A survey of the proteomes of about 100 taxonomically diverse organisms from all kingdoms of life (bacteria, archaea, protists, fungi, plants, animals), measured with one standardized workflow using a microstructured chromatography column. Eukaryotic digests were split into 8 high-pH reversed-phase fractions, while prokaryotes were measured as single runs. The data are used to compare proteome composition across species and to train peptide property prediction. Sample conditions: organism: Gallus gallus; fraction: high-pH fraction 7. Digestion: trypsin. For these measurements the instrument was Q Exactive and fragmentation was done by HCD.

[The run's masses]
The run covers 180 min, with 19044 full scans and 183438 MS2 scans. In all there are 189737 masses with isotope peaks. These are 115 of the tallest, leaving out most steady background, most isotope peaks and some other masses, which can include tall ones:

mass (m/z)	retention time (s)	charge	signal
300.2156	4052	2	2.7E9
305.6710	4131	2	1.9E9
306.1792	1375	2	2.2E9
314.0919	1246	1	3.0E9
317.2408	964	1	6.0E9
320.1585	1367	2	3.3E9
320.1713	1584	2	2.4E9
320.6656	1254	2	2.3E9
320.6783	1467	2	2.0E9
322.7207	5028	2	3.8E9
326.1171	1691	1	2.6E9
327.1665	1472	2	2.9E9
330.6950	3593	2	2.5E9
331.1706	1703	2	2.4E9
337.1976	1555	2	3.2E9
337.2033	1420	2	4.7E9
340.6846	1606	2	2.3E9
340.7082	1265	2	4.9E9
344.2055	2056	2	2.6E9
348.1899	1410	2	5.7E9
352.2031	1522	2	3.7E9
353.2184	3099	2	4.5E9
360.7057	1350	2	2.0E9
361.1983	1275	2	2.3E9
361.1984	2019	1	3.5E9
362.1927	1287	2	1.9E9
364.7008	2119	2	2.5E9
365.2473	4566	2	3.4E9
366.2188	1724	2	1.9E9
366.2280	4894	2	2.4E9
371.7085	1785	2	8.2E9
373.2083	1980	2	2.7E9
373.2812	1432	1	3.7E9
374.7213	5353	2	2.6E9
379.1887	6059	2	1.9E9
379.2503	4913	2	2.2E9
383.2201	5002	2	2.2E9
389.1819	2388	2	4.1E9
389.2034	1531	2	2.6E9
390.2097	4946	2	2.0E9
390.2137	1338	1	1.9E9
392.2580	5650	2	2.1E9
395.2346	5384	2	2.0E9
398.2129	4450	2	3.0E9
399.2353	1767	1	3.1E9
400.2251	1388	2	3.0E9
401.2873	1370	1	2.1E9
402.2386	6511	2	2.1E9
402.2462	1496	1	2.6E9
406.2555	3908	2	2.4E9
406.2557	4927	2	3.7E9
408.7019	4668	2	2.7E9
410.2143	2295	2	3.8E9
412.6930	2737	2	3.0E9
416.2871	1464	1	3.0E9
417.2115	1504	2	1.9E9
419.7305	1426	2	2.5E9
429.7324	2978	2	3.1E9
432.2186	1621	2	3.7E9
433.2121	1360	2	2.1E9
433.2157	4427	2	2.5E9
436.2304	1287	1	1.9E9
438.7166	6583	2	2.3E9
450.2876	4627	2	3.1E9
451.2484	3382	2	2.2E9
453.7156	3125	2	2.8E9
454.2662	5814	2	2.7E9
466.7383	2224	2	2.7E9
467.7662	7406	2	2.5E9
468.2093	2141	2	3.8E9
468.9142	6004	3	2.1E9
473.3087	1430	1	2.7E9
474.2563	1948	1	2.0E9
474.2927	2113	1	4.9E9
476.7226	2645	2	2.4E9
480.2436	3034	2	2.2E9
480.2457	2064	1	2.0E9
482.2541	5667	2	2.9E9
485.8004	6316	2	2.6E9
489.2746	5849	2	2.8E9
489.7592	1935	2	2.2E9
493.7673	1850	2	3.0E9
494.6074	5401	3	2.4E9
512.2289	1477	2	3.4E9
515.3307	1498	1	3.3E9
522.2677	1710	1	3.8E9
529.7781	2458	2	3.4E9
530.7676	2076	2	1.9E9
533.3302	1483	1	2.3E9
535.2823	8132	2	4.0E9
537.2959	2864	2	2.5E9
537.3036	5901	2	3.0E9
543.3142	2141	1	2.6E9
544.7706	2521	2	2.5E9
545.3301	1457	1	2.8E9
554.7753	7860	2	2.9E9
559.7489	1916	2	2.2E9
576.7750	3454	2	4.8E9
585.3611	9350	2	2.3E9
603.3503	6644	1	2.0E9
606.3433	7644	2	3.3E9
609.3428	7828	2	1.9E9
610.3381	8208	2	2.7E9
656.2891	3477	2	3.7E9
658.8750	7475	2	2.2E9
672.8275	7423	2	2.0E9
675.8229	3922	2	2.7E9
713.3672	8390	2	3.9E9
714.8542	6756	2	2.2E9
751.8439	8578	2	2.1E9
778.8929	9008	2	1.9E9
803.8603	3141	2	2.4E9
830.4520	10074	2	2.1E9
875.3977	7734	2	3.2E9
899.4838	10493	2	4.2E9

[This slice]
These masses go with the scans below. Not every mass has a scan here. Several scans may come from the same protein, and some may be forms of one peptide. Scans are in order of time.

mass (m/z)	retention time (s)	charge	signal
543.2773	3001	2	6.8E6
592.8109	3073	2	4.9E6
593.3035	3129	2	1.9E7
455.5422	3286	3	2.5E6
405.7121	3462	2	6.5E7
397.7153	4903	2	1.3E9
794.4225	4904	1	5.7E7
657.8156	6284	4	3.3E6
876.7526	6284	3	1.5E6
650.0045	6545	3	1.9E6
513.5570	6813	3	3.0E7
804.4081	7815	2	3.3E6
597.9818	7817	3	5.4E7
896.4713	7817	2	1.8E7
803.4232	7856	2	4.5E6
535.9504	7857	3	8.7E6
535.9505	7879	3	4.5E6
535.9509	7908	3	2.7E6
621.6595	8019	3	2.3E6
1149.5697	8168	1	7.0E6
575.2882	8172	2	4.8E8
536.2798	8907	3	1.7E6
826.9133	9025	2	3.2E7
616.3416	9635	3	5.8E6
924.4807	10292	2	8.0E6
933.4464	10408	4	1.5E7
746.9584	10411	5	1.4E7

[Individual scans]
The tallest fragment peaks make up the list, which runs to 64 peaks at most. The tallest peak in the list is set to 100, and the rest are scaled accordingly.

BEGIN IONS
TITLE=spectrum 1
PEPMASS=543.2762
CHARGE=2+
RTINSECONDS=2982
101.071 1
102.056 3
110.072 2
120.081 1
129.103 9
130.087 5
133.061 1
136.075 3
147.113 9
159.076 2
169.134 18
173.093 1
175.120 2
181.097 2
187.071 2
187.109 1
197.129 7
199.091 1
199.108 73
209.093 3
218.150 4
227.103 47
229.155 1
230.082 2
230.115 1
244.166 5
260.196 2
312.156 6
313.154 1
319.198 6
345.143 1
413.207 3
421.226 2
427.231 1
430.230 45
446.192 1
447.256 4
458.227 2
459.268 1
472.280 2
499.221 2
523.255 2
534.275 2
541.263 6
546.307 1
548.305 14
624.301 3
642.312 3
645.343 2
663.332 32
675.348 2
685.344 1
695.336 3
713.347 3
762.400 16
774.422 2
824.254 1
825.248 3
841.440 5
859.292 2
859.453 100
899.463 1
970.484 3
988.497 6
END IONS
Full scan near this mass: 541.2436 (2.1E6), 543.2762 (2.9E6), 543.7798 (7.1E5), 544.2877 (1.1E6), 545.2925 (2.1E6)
Rank 1: PEPVDTQTAK
Probability correct: 99%
Fragment assignments: y8+ (859.453), a2+ (199.108), b2+ (227.103), y8++ (430.230), y6+ (663.332), internal PV-CO (169.134), y7+ (762.400), y5+ (548.305), y1+ (147.113), y1-H2O+ (129.103), internal PV (197.129), internal PVD (312.156), y9+ (988.497), internal PVDTQ (541.263), y3+ (319.198), y8-H2O+ (841.440), y1-NH3+ (130.087), y4+ (447.256), y2+ (218.150), y9-H2O+ (970.484), b2-H2O+ (209.093), internal PVDT (413.207), imm E (102.056), internal PVDTQT (642.312), parent-H2O++ (534.275), y8-H2O++ (421.226), internal TQ (230.115), internal DTQ (345.143), internal DTQT (446.192), imm Q (101.071), internal TA (173.093)

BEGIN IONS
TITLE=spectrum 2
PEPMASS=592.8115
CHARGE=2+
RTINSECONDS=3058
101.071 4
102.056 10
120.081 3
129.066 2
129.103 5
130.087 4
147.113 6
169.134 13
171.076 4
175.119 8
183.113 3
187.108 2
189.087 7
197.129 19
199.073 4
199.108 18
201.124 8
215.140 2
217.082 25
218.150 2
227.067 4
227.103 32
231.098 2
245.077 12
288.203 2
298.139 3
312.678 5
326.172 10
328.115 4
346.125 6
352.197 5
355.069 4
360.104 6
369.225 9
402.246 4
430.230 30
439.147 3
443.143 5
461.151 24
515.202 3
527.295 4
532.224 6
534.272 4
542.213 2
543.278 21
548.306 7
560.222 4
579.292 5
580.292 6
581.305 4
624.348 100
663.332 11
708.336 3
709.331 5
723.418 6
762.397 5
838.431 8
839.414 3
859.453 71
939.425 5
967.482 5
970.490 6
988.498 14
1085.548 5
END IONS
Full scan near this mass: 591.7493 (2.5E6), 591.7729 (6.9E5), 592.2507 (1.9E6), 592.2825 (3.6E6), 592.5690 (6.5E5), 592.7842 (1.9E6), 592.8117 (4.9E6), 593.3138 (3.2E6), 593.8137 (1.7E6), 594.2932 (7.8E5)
Compared with scan 1, the neutral mass is about 99.07 Da heavier. Recurring here: that scan's y1+, y2+, y5+, y6+, y7+, y8+, y8++ and y9+. Shifted by that mass: scan 1's b2+ to 326.172 (b3+ here).
Rank 1: VPEPVDTQTAK
Probability correct: 99%
Fragment assignments: y8+ (859.453), y8++ (430.230), y10++ (543.278), b2+ (197.129), y9+ (988.498), a2+ (169.134), y6+ (663.332), imm E (102.056), b3+ (326.172), y2-NH3+ (201.124), y5+ (548.306), y1+ (147.113), y9-H2O+ (970.490), b9+ (967.482), y10+ (1085.548), y7+ (762.397), y1-H2O+ (129.103), imm Q (101.071), y10-H2O++ (534.272), y1-NH3+ (130.087), y2+ (218.150)
Looks chimeric with: TDEDVPSAPPR, charge 2, m/z 592.28; its peaks: y1+ (175.119), b2+ (217.082), b3+ (346.125), y3+ (369.225), b4+ (461.151), y5+ (527.295), b5+ (560.222), y6+ (624.348), y7+ (723.418)

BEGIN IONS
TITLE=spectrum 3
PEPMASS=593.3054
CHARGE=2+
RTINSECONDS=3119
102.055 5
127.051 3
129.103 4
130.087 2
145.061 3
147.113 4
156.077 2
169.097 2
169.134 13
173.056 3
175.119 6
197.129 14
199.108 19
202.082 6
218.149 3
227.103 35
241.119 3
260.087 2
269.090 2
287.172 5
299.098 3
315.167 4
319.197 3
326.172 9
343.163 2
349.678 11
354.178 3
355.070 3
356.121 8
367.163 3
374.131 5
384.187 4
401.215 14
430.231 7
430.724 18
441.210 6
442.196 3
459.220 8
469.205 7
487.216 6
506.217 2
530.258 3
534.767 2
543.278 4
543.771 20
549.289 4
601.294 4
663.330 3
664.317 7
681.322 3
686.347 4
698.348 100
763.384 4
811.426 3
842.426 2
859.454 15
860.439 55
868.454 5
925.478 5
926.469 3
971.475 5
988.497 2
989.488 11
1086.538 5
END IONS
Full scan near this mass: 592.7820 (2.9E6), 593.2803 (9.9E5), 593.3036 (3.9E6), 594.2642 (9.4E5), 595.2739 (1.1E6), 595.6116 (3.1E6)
Relative to scan 2, the neutral mass is about 0.99 Da heavier. Recurring here: that scan's b2+, b3+, y1+ and y2+. Shifted by that mass, divided by the ion's charge: scan 2's y5+ to 549.289, y6+ to 664.317, y7+ to 763.384, y8+ to 860.439, y8++ to 430.724.
Rank 1: VPEPVDTQ(deam)TAK
Probability correct: 95%
Fragment assignments: y8+ (860.439), y10++ (543.771), y8++ (430.724), b2+ (197.129), a2+ (169.134), y9+ (989.488), b3+ (326.172), y6+ (664.317), y4-H2O+ (430.231), y10+ (1086.538), y9-H2O+ (971.475), imm E (102.055), y1+ (147.113), y5+ (549.289), y1-H2O+ (129.103), y7+ (763.384), y3+ (319.197), y2+ (218.149), y1-NH3+ (130.087), y8-H2O+ (842.426), y10-H2O++ (534.767)

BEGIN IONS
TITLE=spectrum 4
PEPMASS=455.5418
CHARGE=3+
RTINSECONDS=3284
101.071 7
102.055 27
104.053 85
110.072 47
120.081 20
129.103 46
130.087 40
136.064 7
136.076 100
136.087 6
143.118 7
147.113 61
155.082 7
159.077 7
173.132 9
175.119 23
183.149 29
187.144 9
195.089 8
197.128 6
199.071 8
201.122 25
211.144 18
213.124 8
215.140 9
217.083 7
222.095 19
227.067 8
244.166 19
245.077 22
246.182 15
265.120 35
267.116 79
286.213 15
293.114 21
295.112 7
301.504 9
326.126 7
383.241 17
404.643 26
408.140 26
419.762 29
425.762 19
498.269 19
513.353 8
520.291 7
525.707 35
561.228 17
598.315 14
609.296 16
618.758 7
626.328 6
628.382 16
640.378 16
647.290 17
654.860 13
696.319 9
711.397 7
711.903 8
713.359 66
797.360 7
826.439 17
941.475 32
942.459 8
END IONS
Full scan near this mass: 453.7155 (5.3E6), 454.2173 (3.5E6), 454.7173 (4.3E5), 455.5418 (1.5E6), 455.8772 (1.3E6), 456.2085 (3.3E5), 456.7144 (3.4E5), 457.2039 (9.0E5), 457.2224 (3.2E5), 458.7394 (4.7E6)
Rank 1: MYEDISQDHVK
Probability correct: 99%
Fragment assignments: imm Y (136.076), imm M (104.053), a2+ (267.116), y6+ (713.359), y1+ (147.113), imm H (110.072), y1-H2O+ (129.103), y1-NH3+ (130.087), internal YE-CO (265.120), y8+ (941.475), imm E (102.055), internal YED (408.140), internal IS (201.122), internal ED (245.077), internal YE (293.114), y4+ (498.269), y3+ (383.241), y7+ (826.439), y5-NH3+ (609.296), y2+ (246.182), internal ED-H2O (227.067), b2+ (295.112), imm Q (101.071), internal ED-CO (217.083), y5+ (626.328)

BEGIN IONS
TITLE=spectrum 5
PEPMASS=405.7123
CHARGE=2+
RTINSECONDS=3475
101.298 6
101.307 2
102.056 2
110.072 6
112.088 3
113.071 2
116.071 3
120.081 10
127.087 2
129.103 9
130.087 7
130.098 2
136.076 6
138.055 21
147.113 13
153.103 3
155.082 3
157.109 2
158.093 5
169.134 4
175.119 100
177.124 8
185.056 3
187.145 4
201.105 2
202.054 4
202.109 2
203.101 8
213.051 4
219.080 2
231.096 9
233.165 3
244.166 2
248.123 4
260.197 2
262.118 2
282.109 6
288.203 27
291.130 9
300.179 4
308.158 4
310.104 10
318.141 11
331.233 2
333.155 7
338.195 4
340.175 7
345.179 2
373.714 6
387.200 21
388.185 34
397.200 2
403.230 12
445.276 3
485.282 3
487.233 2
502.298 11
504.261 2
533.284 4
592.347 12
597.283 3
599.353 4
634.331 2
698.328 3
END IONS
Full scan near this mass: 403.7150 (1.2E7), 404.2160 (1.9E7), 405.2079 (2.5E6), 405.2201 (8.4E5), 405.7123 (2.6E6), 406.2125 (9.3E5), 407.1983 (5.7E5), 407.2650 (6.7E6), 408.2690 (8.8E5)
Rank 1: AM(ox)FNALK
Probability correct: 85%
Fragment assignments: y1+ (147.113), y5+ (592.347), imm F (120.081), y1-H2O+ (129.103), y1-NH3+ (130.087), parent-CH4SO++ (373.714), b2-CH4SO+ (155.082), y4+ (445.276), b5-CH4SO+ (487.233), b2+ (219.080), y2+ (260.197), parent-NH3++ (397.200), y3+ (331.233)

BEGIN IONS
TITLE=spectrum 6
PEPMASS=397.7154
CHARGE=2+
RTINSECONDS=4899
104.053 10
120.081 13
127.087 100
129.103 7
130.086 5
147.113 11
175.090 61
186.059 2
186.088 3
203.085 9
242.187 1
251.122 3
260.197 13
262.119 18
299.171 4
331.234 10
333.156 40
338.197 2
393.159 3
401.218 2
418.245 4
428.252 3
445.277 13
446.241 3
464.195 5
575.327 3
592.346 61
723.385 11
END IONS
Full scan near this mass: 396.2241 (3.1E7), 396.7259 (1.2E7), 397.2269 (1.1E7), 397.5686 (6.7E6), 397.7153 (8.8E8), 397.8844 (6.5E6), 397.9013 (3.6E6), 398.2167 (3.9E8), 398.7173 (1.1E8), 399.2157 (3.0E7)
Against scan 5, the neutral mass is about 15.99 Da lighter. The peaks in common include that scan's y1+, y2+, y3+, y4+ and y5+. Shifted by that mass: scan 5's b2+ to 203.085.
Rank 1: AMFNALK
Probability correct: 99%
Fragment assignments: y5+ (592.346), a2+ (175.090), internal FNA (333.156), internal FN (262.119), imm F (120.081), y2+ (260.197), y4+ (445.277), y1+ (147.113), y6+ (723.385), y3+ (331.234), imm M (104.053), b2+ (203.085), y1-H2O+ (129.103), y1-NH3+ (130.086), b4+ (464.195), internal NAL (299.171), internal MFN (393.159), y4-NH3+ (428.252), internal NA (186.088), internal FNAL (446.241), y2-H2O+ (242.187)

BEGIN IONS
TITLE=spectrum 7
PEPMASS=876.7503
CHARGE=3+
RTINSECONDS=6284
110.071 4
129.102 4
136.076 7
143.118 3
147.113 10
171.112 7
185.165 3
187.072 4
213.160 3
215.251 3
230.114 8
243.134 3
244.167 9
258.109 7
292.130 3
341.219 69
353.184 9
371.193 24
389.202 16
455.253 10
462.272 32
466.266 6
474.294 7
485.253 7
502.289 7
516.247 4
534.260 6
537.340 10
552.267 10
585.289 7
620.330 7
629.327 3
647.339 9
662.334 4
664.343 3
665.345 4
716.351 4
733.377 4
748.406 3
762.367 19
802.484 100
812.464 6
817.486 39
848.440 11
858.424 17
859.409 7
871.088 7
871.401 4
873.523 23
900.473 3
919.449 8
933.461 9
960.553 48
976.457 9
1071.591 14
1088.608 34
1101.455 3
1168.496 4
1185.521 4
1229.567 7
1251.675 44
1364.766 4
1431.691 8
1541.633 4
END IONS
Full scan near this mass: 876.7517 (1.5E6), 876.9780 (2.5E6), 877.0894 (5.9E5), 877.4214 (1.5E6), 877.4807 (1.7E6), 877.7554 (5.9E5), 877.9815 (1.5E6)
Rank 1: VAAGDHLVHHC(cam)PTWQWASGEELK
Probability correct: 90%
Fragment assignments: y1+ (147.113), y12+ (1431.691), y8+ (919.449), b2+ (171.112), parent-NH3+++ (871.088), y21++ (1229.567), y20-NH3++ (1185.521), y7+ (733.377), imm H (110.071), y1-H2O+ (129.102), y6+ (662.334), y12++ (716.351), b9+ (900.473), b7+ (664.343), a2+ (143.118)

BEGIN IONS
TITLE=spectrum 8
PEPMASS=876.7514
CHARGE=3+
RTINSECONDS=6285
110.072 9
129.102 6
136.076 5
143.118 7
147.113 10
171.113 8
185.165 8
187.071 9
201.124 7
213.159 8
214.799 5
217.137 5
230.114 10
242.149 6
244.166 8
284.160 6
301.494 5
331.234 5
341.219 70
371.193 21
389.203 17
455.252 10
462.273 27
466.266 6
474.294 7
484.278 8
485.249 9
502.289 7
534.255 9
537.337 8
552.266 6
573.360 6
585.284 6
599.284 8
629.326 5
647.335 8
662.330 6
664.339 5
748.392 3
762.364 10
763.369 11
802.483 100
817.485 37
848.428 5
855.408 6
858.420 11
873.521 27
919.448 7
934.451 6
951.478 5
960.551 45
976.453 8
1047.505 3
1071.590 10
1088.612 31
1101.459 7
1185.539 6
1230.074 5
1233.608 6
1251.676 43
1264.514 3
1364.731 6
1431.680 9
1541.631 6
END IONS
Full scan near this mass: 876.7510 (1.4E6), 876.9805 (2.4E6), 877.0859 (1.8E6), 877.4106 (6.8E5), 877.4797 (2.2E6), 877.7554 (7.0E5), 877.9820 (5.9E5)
Same precursor as scan 7 and at about the same time. The peaks in common include that scan's b2+, b7+, y1+, y6+, y8+ and y12+.
Rank 1: VAAGDHLVHHC(cam)PTWQWASGEELK
Probability correct: 90%
Fragment assignments: y1+ (147.113), y12+ (1431.680), imm H (110.072), b2+ (171.113), b11++ (599.284), y8+ (919.448), a2+ (143.118), y20-NH3++ (1185.539), y10+ (1233.608), y1-H2O+ (129.102), y6+ (662.330), b3+ (242.149), b15++ (855.408), b7+ (664.339), y9+ (1047.505)

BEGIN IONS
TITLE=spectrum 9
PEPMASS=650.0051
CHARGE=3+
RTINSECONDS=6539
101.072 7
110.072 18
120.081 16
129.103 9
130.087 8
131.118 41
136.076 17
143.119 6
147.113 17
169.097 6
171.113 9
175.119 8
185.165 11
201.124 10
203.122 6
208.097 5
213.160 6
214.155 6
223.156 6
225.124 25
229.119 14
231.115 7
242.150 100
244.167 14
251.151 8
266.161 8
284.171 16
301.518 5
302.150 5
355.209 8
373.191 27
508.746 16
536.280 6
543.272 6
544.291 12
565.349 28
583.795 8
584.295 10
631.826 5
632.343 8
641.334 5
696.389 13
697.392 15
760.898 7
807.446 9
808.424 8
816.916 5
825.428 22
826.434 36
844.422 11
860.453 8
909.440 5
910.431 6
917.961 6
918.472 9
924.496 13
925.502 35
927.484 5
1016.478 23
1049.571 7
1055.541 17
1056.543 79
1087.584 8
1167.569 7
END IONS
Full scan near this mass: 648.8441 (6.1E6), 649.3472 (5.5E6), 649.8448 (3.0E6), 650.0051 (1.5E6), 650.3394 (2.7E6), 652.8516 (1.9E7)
Rank 1: IDAQEQEAAK(cam)GIVEYVK
Probability correct: 30%
Fragment assignments: imm Y (136.076), y1+ (147.113), b2+ (229.119), y12++ (696.389), a2+ (201.124), y1-H2O+ (129.103), y7+ (807.446), y11++ (632.343), y1-NH3+ (130.087), y15++ (860.453), imm Q (101.072), y13++ (760.898), y16++ (917.961), y16-NH3++ (909.440)

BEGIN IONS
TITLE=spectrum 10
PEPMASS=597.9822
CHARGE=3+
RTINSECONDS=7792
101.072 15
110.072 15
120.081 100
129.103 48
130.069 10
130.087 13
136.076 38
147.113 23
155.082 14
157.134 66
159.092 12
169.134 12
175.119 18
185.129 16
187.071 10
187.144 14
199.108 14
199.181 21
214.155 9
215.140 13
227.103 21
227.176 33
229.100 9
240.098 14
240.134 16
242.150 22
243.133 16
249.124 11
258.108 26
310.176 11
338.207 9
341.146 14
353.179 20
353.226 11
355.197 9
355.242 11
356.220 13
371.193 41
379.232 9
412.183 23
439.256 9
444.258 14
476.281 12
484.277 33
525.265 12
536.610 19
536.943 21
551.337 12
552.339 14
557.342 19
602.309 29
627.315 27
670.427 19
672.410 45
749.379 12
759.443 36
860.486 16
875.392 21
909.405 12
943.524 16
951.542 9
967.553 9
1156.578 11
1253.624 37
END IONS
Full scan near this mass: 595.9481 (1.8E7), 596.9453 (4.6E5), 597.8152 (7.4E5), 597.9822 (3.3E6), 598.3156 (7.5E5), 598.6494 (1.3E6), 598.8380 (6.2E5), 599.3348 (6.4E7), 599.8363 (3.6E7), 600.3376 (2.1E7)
Rank 1: ALPEKPPAIDWTYYK
Probability correct: 85%
Fragment assignments: a2+ (157.134), y1-H2O+ (129.103), imm Y (136.076), y10+ (1253.624), y10++ (627.315), y1+ (147.113), y6+ (875.392), y13+++ M+1 (536.943), y13+++ (536.610), b2+ (185.129), y1-NH3+ (130.087), imm W (159.092), y2+ (310.176), y9+ (1156.578), internal PPAI (379.232), internal PEK (355.197)

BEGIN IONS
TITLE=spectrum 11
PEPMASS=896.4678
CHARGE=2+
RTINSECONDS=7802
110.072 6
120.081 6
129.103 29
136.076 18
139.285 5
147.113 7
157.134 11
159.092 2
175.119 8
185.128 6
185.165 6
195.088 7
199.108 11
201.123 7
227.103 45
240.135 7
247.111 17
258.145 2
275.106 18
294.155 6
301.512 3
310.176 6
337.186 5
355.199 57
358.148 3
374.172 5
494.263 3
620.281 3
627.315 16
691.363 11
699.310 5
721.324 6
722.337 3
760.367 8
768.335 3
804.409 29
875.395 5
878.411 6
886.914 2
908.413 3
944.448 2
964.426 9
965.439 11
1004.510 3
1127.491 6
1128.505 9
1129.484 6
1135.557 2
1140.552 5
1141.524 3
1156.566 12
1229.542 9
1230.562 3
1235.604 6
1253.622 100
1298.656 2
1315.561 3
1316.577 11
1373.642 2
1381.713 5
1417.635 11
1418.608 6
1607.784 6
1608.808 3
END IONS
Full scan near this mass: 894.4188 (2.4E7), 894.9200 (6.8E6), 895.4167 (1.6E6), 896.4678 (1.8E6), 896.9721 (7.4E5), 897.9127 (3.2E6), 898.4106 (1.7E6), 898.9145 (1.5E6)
Same neutral mass as scan 10, in a different charge state and at about the same time. The peaks in common include scan 10's b2+, y1+, y2+, y6+, y9+, y10+ and y10++.
Rank 1: ALPEKPPAIDWTYYK
Probability correct: 99%
Fragment assignments: y10+ (1253.622), internal PEK (355.199), y1-H2O+ (129.103), y13++ (804.409), imm Y (136.076), y10++ (627.315), y9+ (1156.566), y11++ (691.363), a2+ (157.134), y5+ (760.367), y1+ (147.113), b2+ (185.128), y10-H2O+ (1235.604), y2+ (310.176), y6+ (875.395), y11+ (1381.713), internal PEK-H2O (337.186), internal PPAID (494.263), imm W (159.092)

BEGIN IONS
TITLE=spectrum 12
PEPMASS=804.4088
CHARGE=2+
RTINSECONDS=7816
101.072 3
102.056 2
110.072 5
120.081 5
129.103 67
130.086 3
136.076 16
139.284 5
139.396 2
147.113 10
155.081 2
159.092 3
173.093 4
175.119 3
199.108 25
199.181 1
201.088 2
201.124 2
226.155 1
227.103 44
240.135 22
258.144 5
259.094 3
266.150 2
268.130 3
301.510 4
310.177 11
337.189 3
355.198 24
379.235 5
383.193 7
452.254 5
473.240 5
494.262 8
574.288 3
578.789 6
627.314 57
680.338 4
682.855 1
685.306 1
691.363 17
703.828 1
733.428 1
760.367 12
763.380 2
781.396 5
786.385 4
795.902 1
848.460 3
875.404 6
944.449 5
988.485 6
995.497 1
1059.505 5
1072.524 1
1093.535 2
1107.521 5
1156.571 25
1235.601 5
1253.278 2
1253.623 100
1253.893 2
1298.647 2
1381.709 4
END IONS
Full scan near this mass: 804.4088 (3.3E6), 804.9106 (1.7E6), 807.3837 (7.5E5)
Against scan 11, the neutral mass is about 184.12 Da lighter. Shared peaks include that scan's y2+, y5+, y6+, y9+, y10+, y10++, y11+ and y11++.
Rank 1: PEKPPAIDWTYYK
Probability correct: 99%
Fragment assignments: y10+ (1253.623), y1-H2O+ (129.103), y10++ (627.314), b2+ (227.103), y9+ (1156.571), a2+ (199.108), b3+ (355.198), internal EK-H2O (240.135), y11++ (691.363), imm Y (136.076), y5+ (760.367), y2+ (310.177), y1+ (147.113), internal PPAID (494.262), y7+ (988.485), y9++ (578.789), y6+ (875.404), y10-H2O+ (1235.601), internal EK (258.144), b4+ (452.254), y3+ (473.240), internal PPAI (379.235), y11+ (1381.709), internal PPAIDW (680.338), y1-NH3+ (130.086), y4+ (574.288), imm W (159.092), b3-H2O+ (337.189), b8+ (848.460), internal PPA (266.150), imm E (102.056), b11+ (1298.647), parent-NH3++ (795.902), y11-NH3++ (682.855), b7+ (733.428), internal KP (226.155)

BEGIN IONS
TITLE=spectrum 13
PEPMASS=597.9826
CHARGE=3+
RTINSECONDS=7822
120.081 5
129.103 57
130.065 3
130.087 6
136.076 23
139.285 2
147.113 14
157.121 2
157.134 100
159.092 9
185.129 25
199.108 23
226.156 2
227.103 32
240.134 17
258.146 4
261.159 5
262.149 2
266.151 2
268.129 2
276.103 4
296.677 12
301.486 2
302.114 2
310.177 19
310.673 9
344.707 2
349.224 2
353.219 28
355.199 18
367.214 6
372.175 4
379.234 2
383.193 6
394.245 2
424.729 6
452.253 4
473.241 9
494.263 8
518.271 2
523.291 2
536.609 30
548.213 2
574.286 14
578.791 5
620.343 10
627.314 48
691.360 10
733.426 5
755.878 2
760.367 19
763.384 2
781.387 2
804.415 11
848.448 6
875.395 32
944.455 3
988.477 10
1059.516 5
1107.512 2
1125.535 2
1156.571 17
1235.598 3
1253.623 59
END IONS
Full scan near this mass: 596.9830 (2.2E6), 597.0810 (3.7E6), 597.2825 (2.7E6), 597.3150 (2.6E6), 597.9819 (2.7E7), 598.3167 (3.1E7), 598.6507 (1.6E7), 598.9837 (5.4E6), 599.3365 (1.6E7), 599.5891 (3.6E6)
Same precursor as scan 10. Shared peaks include that scan's b2+, y1+, y2+, y6+, y9+, y10+, y10++ and y13+++.
Rank 1: ALPEKPPAIDWTYYK
Probability correct: 99%
Fragment assignments: a2+ (157.134), y10+ (1253.623), y1-H2O+ (129.103), y10++ (627.314), internal PE (227.103), y6+ (875.395), y13+++ (536.609), b2+ (185.129), internal PE-CO (199.108), imm Y (136.076), y5+ (760.367), y2+ (310.177), internal PEK (355.199), internal EK-H2O (240.134), y9+ (1156.571), y1+ (147.113), y4+ (574.286), y13++ (804.415), y11++ (691.360), internal PEKPPA (620.343), y7+ (988.477), y3+ (473.241), imm W (159.092), internal PPAID (494.263), b7++ (367.214), y1-NH3+ (130.087), b7+ (733.426), y9++ (578.791), b5-H2O++ (261.159), y8+ (1059.516), internal PEKP (452.253), internal EK (258.146), y5-NH3++ (372.175), internal PPA (266.151), internal PPAI (379.234), y12++ (755.878), internal KPPA (394.245), internal KP (226.156), internal DW (302.114)

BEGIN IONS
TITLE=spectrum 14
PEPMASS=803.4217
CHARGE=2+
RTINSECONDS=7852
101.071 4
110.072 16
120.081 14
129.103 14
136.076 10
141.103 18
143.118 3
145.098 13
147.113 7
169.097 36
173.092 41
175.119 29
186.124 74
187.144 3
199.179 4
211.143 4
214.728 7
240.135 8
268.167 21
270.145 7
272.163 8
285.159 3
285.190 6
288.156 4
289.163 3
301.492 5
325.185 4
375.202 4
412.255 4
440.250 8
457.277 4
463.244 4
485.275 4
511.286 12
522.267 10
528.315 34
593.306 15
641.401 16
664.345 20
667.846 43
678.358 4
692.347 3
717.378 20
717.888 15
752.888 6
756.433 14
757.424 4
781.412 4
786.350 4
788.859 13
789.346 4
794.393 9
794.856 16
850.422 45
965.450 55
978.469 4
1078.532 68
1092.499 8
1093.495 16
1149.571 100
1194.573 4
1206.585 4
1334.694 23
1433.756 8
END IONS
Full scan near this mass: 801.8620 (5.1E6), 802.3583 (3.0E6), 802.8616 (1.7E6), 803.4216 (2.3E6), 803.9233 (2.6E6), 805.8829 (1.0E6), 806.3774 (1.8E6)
Rank 1: TAVK(cam)AIDWAAFAER
Probability correct: 90%
Fragment assignments: y10+ (1149.571), y9+ (1078.532), y8+ (965.450), y7+ (850.422), y11++ (667.846), b2+ (173.092), b5+ (528.315), y1+ (175.119), y11+ (1334.694), y6+ (664.345), y12++ (717.378), b6+ (641.401), y5+ (593.306), imm F (120.081), b7+ (756.433), a2+ (145.098), b5-NH3+ (511.286), y4+ (522.267), b3+ (272.163), b4-NH3+ (440.250), y12+ (1433.756), b4+ (457.277), b8-NH3++ (463.244), internal K(cam)AID (485.275), y3+ (375.202)

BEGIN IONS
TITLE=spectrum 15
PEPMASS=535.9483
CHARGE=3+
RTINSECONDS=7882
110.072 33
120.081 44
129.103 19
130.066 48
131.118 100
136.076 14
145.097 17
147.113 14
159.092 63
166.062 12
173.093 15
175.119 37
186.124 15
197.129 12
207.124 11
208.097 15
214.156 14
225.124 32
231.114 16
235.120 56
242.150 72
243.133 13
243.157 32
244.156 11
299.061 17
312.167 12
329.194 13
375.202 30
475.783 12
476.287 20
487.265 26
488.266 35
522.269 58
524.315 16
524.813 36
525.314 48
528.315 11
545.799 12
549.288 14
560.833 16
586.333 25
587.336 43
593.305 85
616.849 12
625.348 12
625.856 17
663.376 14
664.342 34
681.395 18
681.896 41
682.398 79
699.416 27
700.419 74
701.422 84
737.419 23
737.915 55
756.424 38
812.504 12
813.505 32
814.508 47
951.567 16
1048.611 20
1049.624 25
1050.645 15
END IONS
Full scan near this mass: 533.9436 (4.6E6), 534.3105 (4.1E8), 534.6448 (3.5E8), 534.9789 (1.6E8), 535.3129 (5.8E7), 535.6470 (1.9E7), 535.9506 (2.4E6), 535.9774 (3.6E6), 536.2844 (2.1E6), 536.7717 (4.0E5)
Same neutral mass as scan 14, at another charge and at about the same time. The peaks in common include that scan's b2+, b5+, b7+, y1+, y3+, y4+, y5+ and y6+.
Rank 1: TAVK(cam)AIDWAAFAER
Probability correct: 70%
Fragment assignments: y5+ (593.305), imm W (159.092), y4+ (522.269), imm F (120.081), b7+ (756.424), y1+ (175.119), y6+ (664.342), y3+ (375.202), a2+ (145.097), b2+ (173.093), b5+ (528.315)

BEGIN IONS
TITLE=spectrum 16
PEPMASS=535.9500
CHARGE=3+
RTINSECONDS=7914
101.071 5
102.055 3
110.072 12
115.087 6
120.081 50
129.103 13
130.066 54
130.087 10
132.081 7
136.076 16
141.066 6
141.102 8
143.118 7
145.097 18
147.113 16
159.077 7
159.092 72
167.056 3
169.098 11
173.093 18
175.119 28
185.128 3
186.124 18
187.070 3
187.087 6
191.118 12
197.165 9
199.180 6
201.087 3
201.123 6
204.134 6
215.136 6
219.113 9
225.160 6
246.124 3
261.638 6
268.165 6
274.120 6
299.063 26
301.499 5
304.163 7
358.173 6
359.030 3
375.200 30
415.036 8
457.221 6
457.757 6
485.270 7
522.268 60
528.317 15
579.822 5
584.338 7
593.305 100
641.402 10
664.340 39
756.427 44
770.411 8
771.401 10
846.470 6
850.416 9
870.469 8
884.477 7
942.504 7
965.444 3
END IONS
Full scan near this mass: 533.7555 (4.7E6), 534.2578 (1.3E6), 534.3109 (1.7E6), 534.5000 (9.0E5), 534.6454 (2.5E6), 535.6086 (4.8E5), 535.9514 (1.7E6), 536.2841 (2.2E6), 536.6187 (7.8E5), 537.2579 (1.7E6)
Same neutral mass as scan 14, at another charge. Recurring here: that scan's b7+, y1+, y3+, y4+, y5+, y6+, y7+ and y8+.
Rank 1: TAVK(cam)AIDWAAFAER
Probability correct: 70%
Fragment assignments: y5+ (593.305), imm W (159.092), y4+ (522.268), imm F (120.081), b7+ (756.427), y6+ (664.340), y3+ (375.200), y1+ (175.119), a2+ (145.097), b2+ (173.093), b5+ (528.317), internal AF-CO (191.118), b6+ (641.402), internal AF (219.113), y7+ (850.416), y2+ (304.163), b8+ (942.504), internal K(cam)AID (485.270), y3-NH3+ (358.173), y4++ (261.638), internal AI (185.128), imm E (102.055), y8+ (965.444), internal AE (201.087)

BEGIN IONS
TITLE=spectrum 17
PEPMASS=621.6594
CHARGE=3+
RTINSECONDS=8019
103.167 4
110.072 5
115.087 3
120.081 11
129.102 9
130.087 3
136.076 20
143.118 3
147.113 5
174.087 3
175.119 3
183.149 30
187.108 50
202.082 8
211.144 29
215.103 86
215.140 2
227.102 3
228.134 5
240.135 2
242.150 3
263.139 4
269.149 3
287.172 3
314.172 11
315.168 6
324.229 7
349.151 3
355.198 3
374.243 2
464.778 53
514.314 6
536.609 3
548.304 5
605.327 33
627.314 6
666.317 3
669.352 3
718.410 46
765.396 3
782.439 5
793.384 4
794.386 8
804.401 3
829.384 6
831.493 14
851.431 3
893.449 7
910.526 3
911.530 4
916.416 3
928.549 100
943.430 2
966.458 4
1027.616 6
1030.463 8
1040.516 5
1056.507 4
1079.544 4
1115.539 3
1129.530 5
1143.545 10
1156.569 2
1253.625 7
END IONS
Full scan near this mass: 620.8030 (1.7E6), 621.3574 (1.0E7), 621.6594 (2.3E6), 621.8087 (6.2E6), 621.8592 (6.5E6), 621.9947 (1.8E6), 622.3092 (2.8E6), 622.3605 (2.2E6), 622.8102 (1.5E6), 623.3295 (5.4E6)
Rank 1: AALPEKPPAIDWTYYK
Probability correct: 45%
Fragment assignments: imm Y (136.076), y1-H2O+ (129.102), y10+ (1253.625), y10++ (627.314), y1+ (147.113), y13+++ (536.609), y13++ (804.401), a2+ (115.087), y1-NH3+ (130.087), y9+ (1156.569)

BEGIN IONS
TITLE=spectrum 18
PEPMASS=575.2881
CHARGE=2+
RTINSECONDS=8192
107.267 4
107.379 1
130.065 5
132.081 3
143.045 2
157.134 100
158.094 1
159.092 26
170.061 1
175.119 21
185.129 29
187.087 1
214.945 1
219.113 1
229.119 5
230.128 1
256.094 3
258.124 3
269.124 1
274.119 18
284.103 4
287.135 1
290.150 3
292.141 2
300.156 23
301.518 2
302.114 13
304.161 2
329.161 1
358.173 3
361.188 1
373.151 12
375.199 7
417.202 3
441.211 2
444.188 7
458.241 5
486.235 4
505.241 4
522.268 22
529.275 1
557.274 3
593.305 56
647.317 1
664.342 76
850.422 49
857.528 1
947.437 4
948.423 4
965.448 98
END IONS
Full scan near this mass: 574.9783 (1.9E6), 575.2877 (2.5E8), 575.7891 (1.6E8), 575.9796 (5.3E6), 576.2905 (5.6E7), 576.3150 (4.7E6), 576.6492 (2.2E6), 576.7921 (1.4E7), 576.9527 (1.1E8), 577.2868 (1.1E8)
Relative to scan 14, the neutral mass is about 456.27 Da lighter. Recurring here: that scan's y1+, y3+, y4+, y5+, y6+, y7+ and y8+. Shifted by that mass: that scan's b6+ to 185.129 (b2+ here).
Rank 1: AIDWAAFAER
Probability correct: 99%
Fragment assignments: a2+ (157.134), y8+ (965.448), y6+ (664.342), y5+ (593.305), y7+ (850.422), b2+ (185.129), imm W (159.092), b3+ (300.156), y4+ (522.268), y1+ (175.119), internal DW-CO (274.119), internal DW (302.114), internal DWA (373.151), internal DWAA (444.188), y3+ (375.199), a4+ (458.241), internal ID (229.119), y8-H2O+ (947.437), y8-NH3+ (948.423), b4+ (486.235), y4-NH3+ (505.241), internal WA (258.124), y3-NH3+ (358.173), internal AAF (290.150), y7-NH3++ (417.202), b5+ (557.274), y2+ (304.161), internal WAA (329.161), internal WA-CO (230.128), y2-NH3+ (287.135), internal AF (219.113), y6-NH3+ (647.317), a5+ (529.275), y1-NH3+ (158.094), internal AAFA (361.188)

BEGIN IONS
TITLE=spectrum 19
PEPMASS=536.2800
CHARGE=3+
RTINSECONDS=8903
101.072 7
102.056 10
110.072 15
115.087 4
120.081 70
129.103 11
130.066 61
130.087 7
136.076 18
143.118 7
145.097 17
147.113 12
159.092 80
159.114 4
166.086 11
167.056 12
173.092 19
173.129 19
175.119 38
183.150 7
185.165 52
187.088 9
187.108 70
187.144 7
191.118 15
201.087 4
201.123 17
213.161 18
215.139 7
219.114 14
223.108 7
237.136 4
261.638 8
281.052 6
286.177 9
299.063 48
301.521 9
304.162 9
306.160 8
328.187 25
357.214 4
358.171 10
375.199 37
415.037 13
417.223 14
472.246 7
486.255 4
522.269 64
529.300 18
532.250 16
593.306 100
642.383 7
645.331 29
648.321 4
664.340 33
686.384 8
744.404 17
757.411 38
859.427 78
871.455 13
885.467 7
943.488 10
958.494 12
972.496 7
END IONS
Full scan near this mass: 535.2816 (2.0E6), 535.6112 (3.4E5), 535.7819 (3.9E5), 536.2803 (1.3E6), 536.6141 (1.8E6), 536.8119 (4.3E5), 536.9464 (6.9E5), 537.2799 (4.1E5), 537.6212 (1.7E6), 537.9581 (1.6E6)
Against scan 14, this peptide measures about 0.99 Da heavier. Shared peaks include scan 14's b2+, y1+, y3+, y4+, y5+ and y6+. Shifted by that mass: scan 14's b5+ to 529.300, b6+ to 642.383, b7+ to 757.411.
Rank 1: TAVK(cm)AIDWAAFAER
Probability correct: 70%
Fragment assignments: y5+ (593.306), imm W (159.092), imm F (120.081), y4+ (522.269), y1+ (175.119), b7+ (757.411), y3+ (375.199), y6+ (664.340), b2+ (173.092), b5+ (529.300), a2+ (145.097), internal AF-CO (191.118), internal AF (219.114), b8+ (943.488), y3-NH3+ (358.171), imm E (102.056), internal VK(cm) (286.177), y2+ (304.162), y4++ (261.638), b8++ (472.246), b6+ (642.383), internal K(cm)AID (486.255), internal AE (201.087), internal AVK(cm) (357.214)

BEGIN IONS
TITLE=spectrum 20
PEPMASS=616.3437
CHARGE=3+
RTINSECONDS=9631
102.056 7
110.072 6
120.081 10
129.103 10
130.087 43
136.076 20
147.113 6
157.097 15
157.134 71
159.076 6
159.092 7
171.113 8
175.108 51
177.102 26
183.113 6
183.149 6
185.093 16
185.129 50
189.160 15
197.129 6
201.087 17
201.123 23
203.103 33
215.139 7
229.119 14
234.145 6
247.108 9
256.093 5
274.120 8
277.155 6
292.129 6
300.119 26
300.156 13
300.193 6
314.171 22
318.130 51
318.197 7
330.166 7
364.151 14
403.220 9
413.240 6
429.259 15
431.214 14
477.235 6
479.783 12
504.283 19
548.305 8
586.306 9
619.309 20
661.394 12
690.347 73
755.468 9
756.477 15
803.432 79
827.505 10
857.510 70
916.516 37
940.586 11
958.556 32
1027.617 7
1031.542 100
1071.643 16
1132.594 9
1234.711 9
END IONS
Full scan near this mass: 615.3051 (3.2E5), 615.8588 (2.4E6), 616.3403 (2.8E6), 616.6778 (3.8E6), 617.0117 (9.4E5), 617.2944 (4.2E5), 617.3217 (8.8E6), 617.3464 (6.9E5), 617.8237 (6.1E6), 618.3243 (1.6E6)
Rank 1: ALEVAEYLTPVLK(cam)ESK
Probability correct: 65%
Other candidates: ALEVAEYLTPVLKE(cam)SK, 5%
These differ only in where the modification sits.
Fragment assignments, taking the likeliest candidate: a2+ (157.134), y7+ (857.510), b2+ (185.129), y1-NH3+ (130.087), y8+ (958.556), b3+ (314.171), imm Y (136.076), y9+ (1071.643), y7++ (429.259), internal AEY (364.151), internal EVA (300.156), y5+ (661.394), y8++ (479.783), y1-H2O+ (129.103), y10+ (1234.711), y4+ (548.305), imm E (102.056), y1+ (147.113), y2+ (234.145), b4+ (413.240), internal AEYL (477.235)

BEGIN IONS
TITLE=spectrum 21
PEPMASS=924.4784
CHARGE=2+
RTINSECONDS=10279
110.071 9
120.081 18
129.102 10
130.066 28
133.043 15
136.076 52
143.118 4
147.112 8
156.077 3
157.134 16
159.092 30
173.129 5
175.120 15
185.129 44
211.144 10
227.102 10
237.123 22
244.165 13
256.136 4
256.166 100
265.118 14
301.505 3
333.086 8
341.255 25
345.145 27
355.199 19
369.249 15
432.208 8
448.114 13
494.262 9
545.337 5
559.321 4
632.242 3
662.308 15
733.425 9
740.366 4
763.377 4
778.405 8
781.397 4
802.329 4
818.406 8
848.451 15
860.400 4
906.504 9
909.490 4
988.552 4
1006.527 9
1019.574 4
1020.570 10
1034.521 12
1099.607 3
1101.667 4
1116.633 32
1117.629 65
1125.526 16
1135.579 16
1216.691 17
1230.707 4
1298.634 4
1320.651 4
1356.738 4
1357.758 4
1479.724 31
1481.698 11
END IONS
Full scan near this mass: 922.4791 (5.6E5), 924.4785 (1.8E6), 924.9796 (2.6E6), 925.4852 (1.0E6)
Rank 1: LAALPEKPPAIDWTYY
Probability correct: 75%
Fragment assignments: b3+ (256.166), imm Y (136.076), b2+ (185.129), y12+ (1479.724), imm W (159.092), y2+ (345.145), a4+ (341.255), internal PEK (355.199), b12+ (1216.691), y9+ (1125.526), a2+ (157.134), b4+ (369.249), internal PPAID (494.262), b11+ (1101.667), y12++ (740.366)

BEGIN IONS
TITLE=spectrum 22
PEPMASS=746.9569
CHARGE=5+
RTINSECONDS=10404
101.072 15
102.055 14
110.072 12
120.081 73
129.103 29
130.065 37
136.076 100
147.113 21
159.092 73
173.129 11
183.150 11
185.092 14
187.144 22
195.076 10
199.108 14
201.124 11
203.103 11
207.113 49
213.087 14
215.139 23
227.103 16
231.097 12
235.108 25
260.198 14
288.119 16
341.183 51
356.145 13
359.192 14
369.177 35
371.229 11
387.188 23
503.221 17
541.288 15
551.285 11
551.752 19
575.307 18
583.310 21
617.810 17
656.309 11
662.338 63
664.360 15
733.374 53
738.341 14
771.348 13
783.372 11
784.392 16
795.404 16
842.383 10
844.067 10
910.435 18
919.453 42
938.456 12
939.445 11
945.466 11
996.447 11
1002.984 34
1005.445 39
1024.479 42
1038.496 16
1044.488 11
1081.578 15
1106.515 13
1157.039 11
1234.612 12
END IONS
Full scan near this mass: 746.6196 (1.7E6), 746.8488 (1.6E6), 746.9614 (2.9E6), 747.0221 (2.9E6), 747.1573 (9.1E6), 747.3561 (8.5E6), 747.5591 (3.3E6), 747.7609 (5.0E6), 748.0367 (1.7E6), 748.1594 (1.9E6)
Compared with scan 8, this peptide measures about 1102.52 Da heavier. Recurring here: that scan's y1+, y6+ and y8+.
Rank 1: ETGVITPEEFVAAGDHLVHHC(cam)PTWQWASGEELK
Probability correct: 90%
Fragment assignments: imm W (159.092), imm F (120.081), y6+ (662.338), y7+ (733.374), y8+ (919.453), b4-H2O+ (369.177), y1-H2O+ (129.103), b4+ (387.188), b6-H2O+ (583.310), y1+ (147.113), y5+ (575.307), b3+ (288.119), imm Q (101.072), b2-H2O+ (213.087), a4+ (359.192), y2+ (260.198), a1+ (102.055), internal PEE (356.145), imm H (110.072), b9-H2O+ (938.456), b2+ (231.097), a2+ (203.103), y3-H2O+ (371.229), y19-NH3++ (1157.039)

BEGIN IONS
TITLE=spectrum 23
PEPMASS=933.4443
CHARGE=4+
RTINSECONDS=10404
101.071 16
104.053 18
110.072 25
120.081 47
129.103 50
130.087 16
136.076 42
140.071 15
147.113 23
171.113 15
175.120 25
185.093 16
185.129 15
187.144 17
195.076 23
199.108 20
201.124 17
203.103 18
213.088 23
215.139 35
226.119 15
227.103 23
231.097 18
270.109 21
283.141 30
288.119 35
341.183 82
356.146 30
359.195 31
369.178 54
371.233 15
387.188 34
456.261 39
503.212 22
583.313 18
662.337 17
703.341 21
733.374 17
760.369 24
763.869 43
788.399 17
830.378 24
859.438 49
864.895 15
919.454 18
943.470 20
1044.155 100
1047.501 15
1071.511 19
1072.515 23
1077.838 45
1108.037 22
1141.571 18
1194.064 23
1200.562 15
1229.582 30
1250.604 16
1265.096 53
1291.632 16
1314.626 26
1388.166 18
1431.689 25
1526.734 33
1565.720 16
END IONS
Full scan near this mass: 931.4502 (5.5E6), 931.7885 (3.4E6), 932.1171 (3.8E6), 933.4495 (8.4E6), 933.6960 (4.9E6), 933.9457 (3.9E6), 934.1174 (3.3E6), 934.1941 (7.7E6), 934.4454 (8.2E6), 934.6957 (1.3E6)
The same neutral mass as scan 22, in a different charge state and at about the same time. Recurring here: scan 22's b2+, b3+, b4+, y1+, y6+, y7+ and y8+.
Rank 1: ETGVITPEEFVAAGDHLVHHC(cam)PTWQWASGEELK
Probability correct: 99%
Fragment assignments: y27+++ (1044.155), b4-H2O+ (369.178), y22++ (1265.096), y1-H2O+ (129.103), imm F (120.081), y28+++ (1077.838), internal IT (215.139), b3+ (288.119), b4+ (387.188), a4+ (359.195), y21++ (1229.582), internal PEE (356.146), y23++ (1314.626), y12+ (1431.689), imm H (110.072), y20++ (1194.064), y1+ (147.113), b2-H2O+ (213.088), internal PE (227.103), internal PEEF (503.212), y18++ (1108.037), b3-H2O+ (270.109), internal TP (199.108), b6-H2O+ (583.313), y24++ (1388.166), a2+ (203.103), y8+ (919.454), b2+ (231.097), internal IT-CO (187.144), y6+ (662.337), y7+ (733.374), y27++ (1565.720), y1-NH3+ (130.087), imm Q (101.071), y14++ (864.895), internal VA (171.113), y3-H2O+ (371.233), y9+ (1047.501)

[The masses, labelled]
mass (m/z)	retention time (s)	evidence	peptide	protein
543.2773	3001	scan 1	PEPVDTQTAK	ATP5H
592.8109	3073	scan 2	VPEPVDTQTAK	ATP5H
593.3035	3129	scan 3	VPEPVDTQ(deam)TAK	ATP5H
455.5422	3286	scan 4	MYEDISQDHVK	ATG3
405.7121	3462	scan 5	AM(ox)FNALK	ATP5H
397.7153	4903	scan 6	AMFNALK	ATP5H
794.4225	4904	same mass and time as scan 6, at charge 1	AMFNALK	ATP5H
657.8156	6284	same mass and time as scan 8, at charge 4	VAAGDHLVHHC(cam)PTWQWASGEELK	ATG3
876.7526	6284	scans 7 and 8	VAAGDHLVHHC(cam)PTWQWASGEELK	ATG3
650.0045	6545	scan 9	IDAQEQEAAK(cam)GIVEYVK (only a guess)	ATP5H, if the peptide is right
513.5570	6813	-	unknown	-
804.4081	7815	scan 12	PEKPPAIDWTYYK	ATP5H
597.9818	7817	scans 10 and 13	ALPEKPPAIDWTYYK	ATP5H
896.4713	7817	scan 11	ALPEKPPAIDWTYYK	ATP5H
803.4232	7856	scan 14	TAVK(cam)AIDWAAFAER	ATP5H
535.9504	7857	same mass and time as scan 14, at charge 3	TAVK(cam)AIDWAAFAER	ATP5H
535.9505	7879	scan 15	TAVK(cam)AIDWAAFAER (uncertain)	ATP5H, if the peptide is right
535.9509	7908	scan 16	TAVK(cam)AIDWAAFAER (uncertain)	ATP5H, if the peptide is right
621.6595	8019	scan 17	AALPEKPPAIDWTYYK (only a guess)	ATP5H, if the peptide is right
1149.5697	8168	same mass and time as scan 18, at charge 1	AIDWAAFAER	ATP5H
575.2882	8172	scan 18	AIDWAAFAER	ATP5H
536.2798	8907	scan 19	TAVK(cm)AIDWAAFAER (uncertain)	ATP5H, if the peptide is right
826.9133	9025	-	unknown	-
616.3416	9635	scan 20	ALEVAEYLTPVLK(cam)ESK (uncertain)	ATG3, if the peptide is right
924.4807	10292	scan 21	LAALPEKPPAIDWTYY (uncertain)	ATP5H, if the peptide is right
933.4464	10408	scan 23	ETGVITPEEFVAAGDHLVHHC(cam)PTWQWASGEELK	ATG3
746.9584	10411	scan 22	ETGVITPEEFVAAGDHLVHHC(cam)PTWQWASGEELK	ATG3

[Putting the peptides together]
- Scans 1, 2, 3, 5, 6, 10, 11, 12, 13, 14 and 18: 7 peptides of ATP synthase subunit d, mitochondrial (ATP5H, E1C658). These scans cover residues 6-19, 26-32, 44-58 and 79-89 of its 161 residues. Scans 9, 15, 16, 17, 19 and 21 may belong here too.
- Scans 4, 7, 8, 22 and 23: 3 peptides of Ubiquitin-like-conjugating enzyme ATG3 (ATG3, A0A8V0XSJ9). These scans cover residues 30-62 and 231-241 of its 326 residues. Scan 20 may belong here too.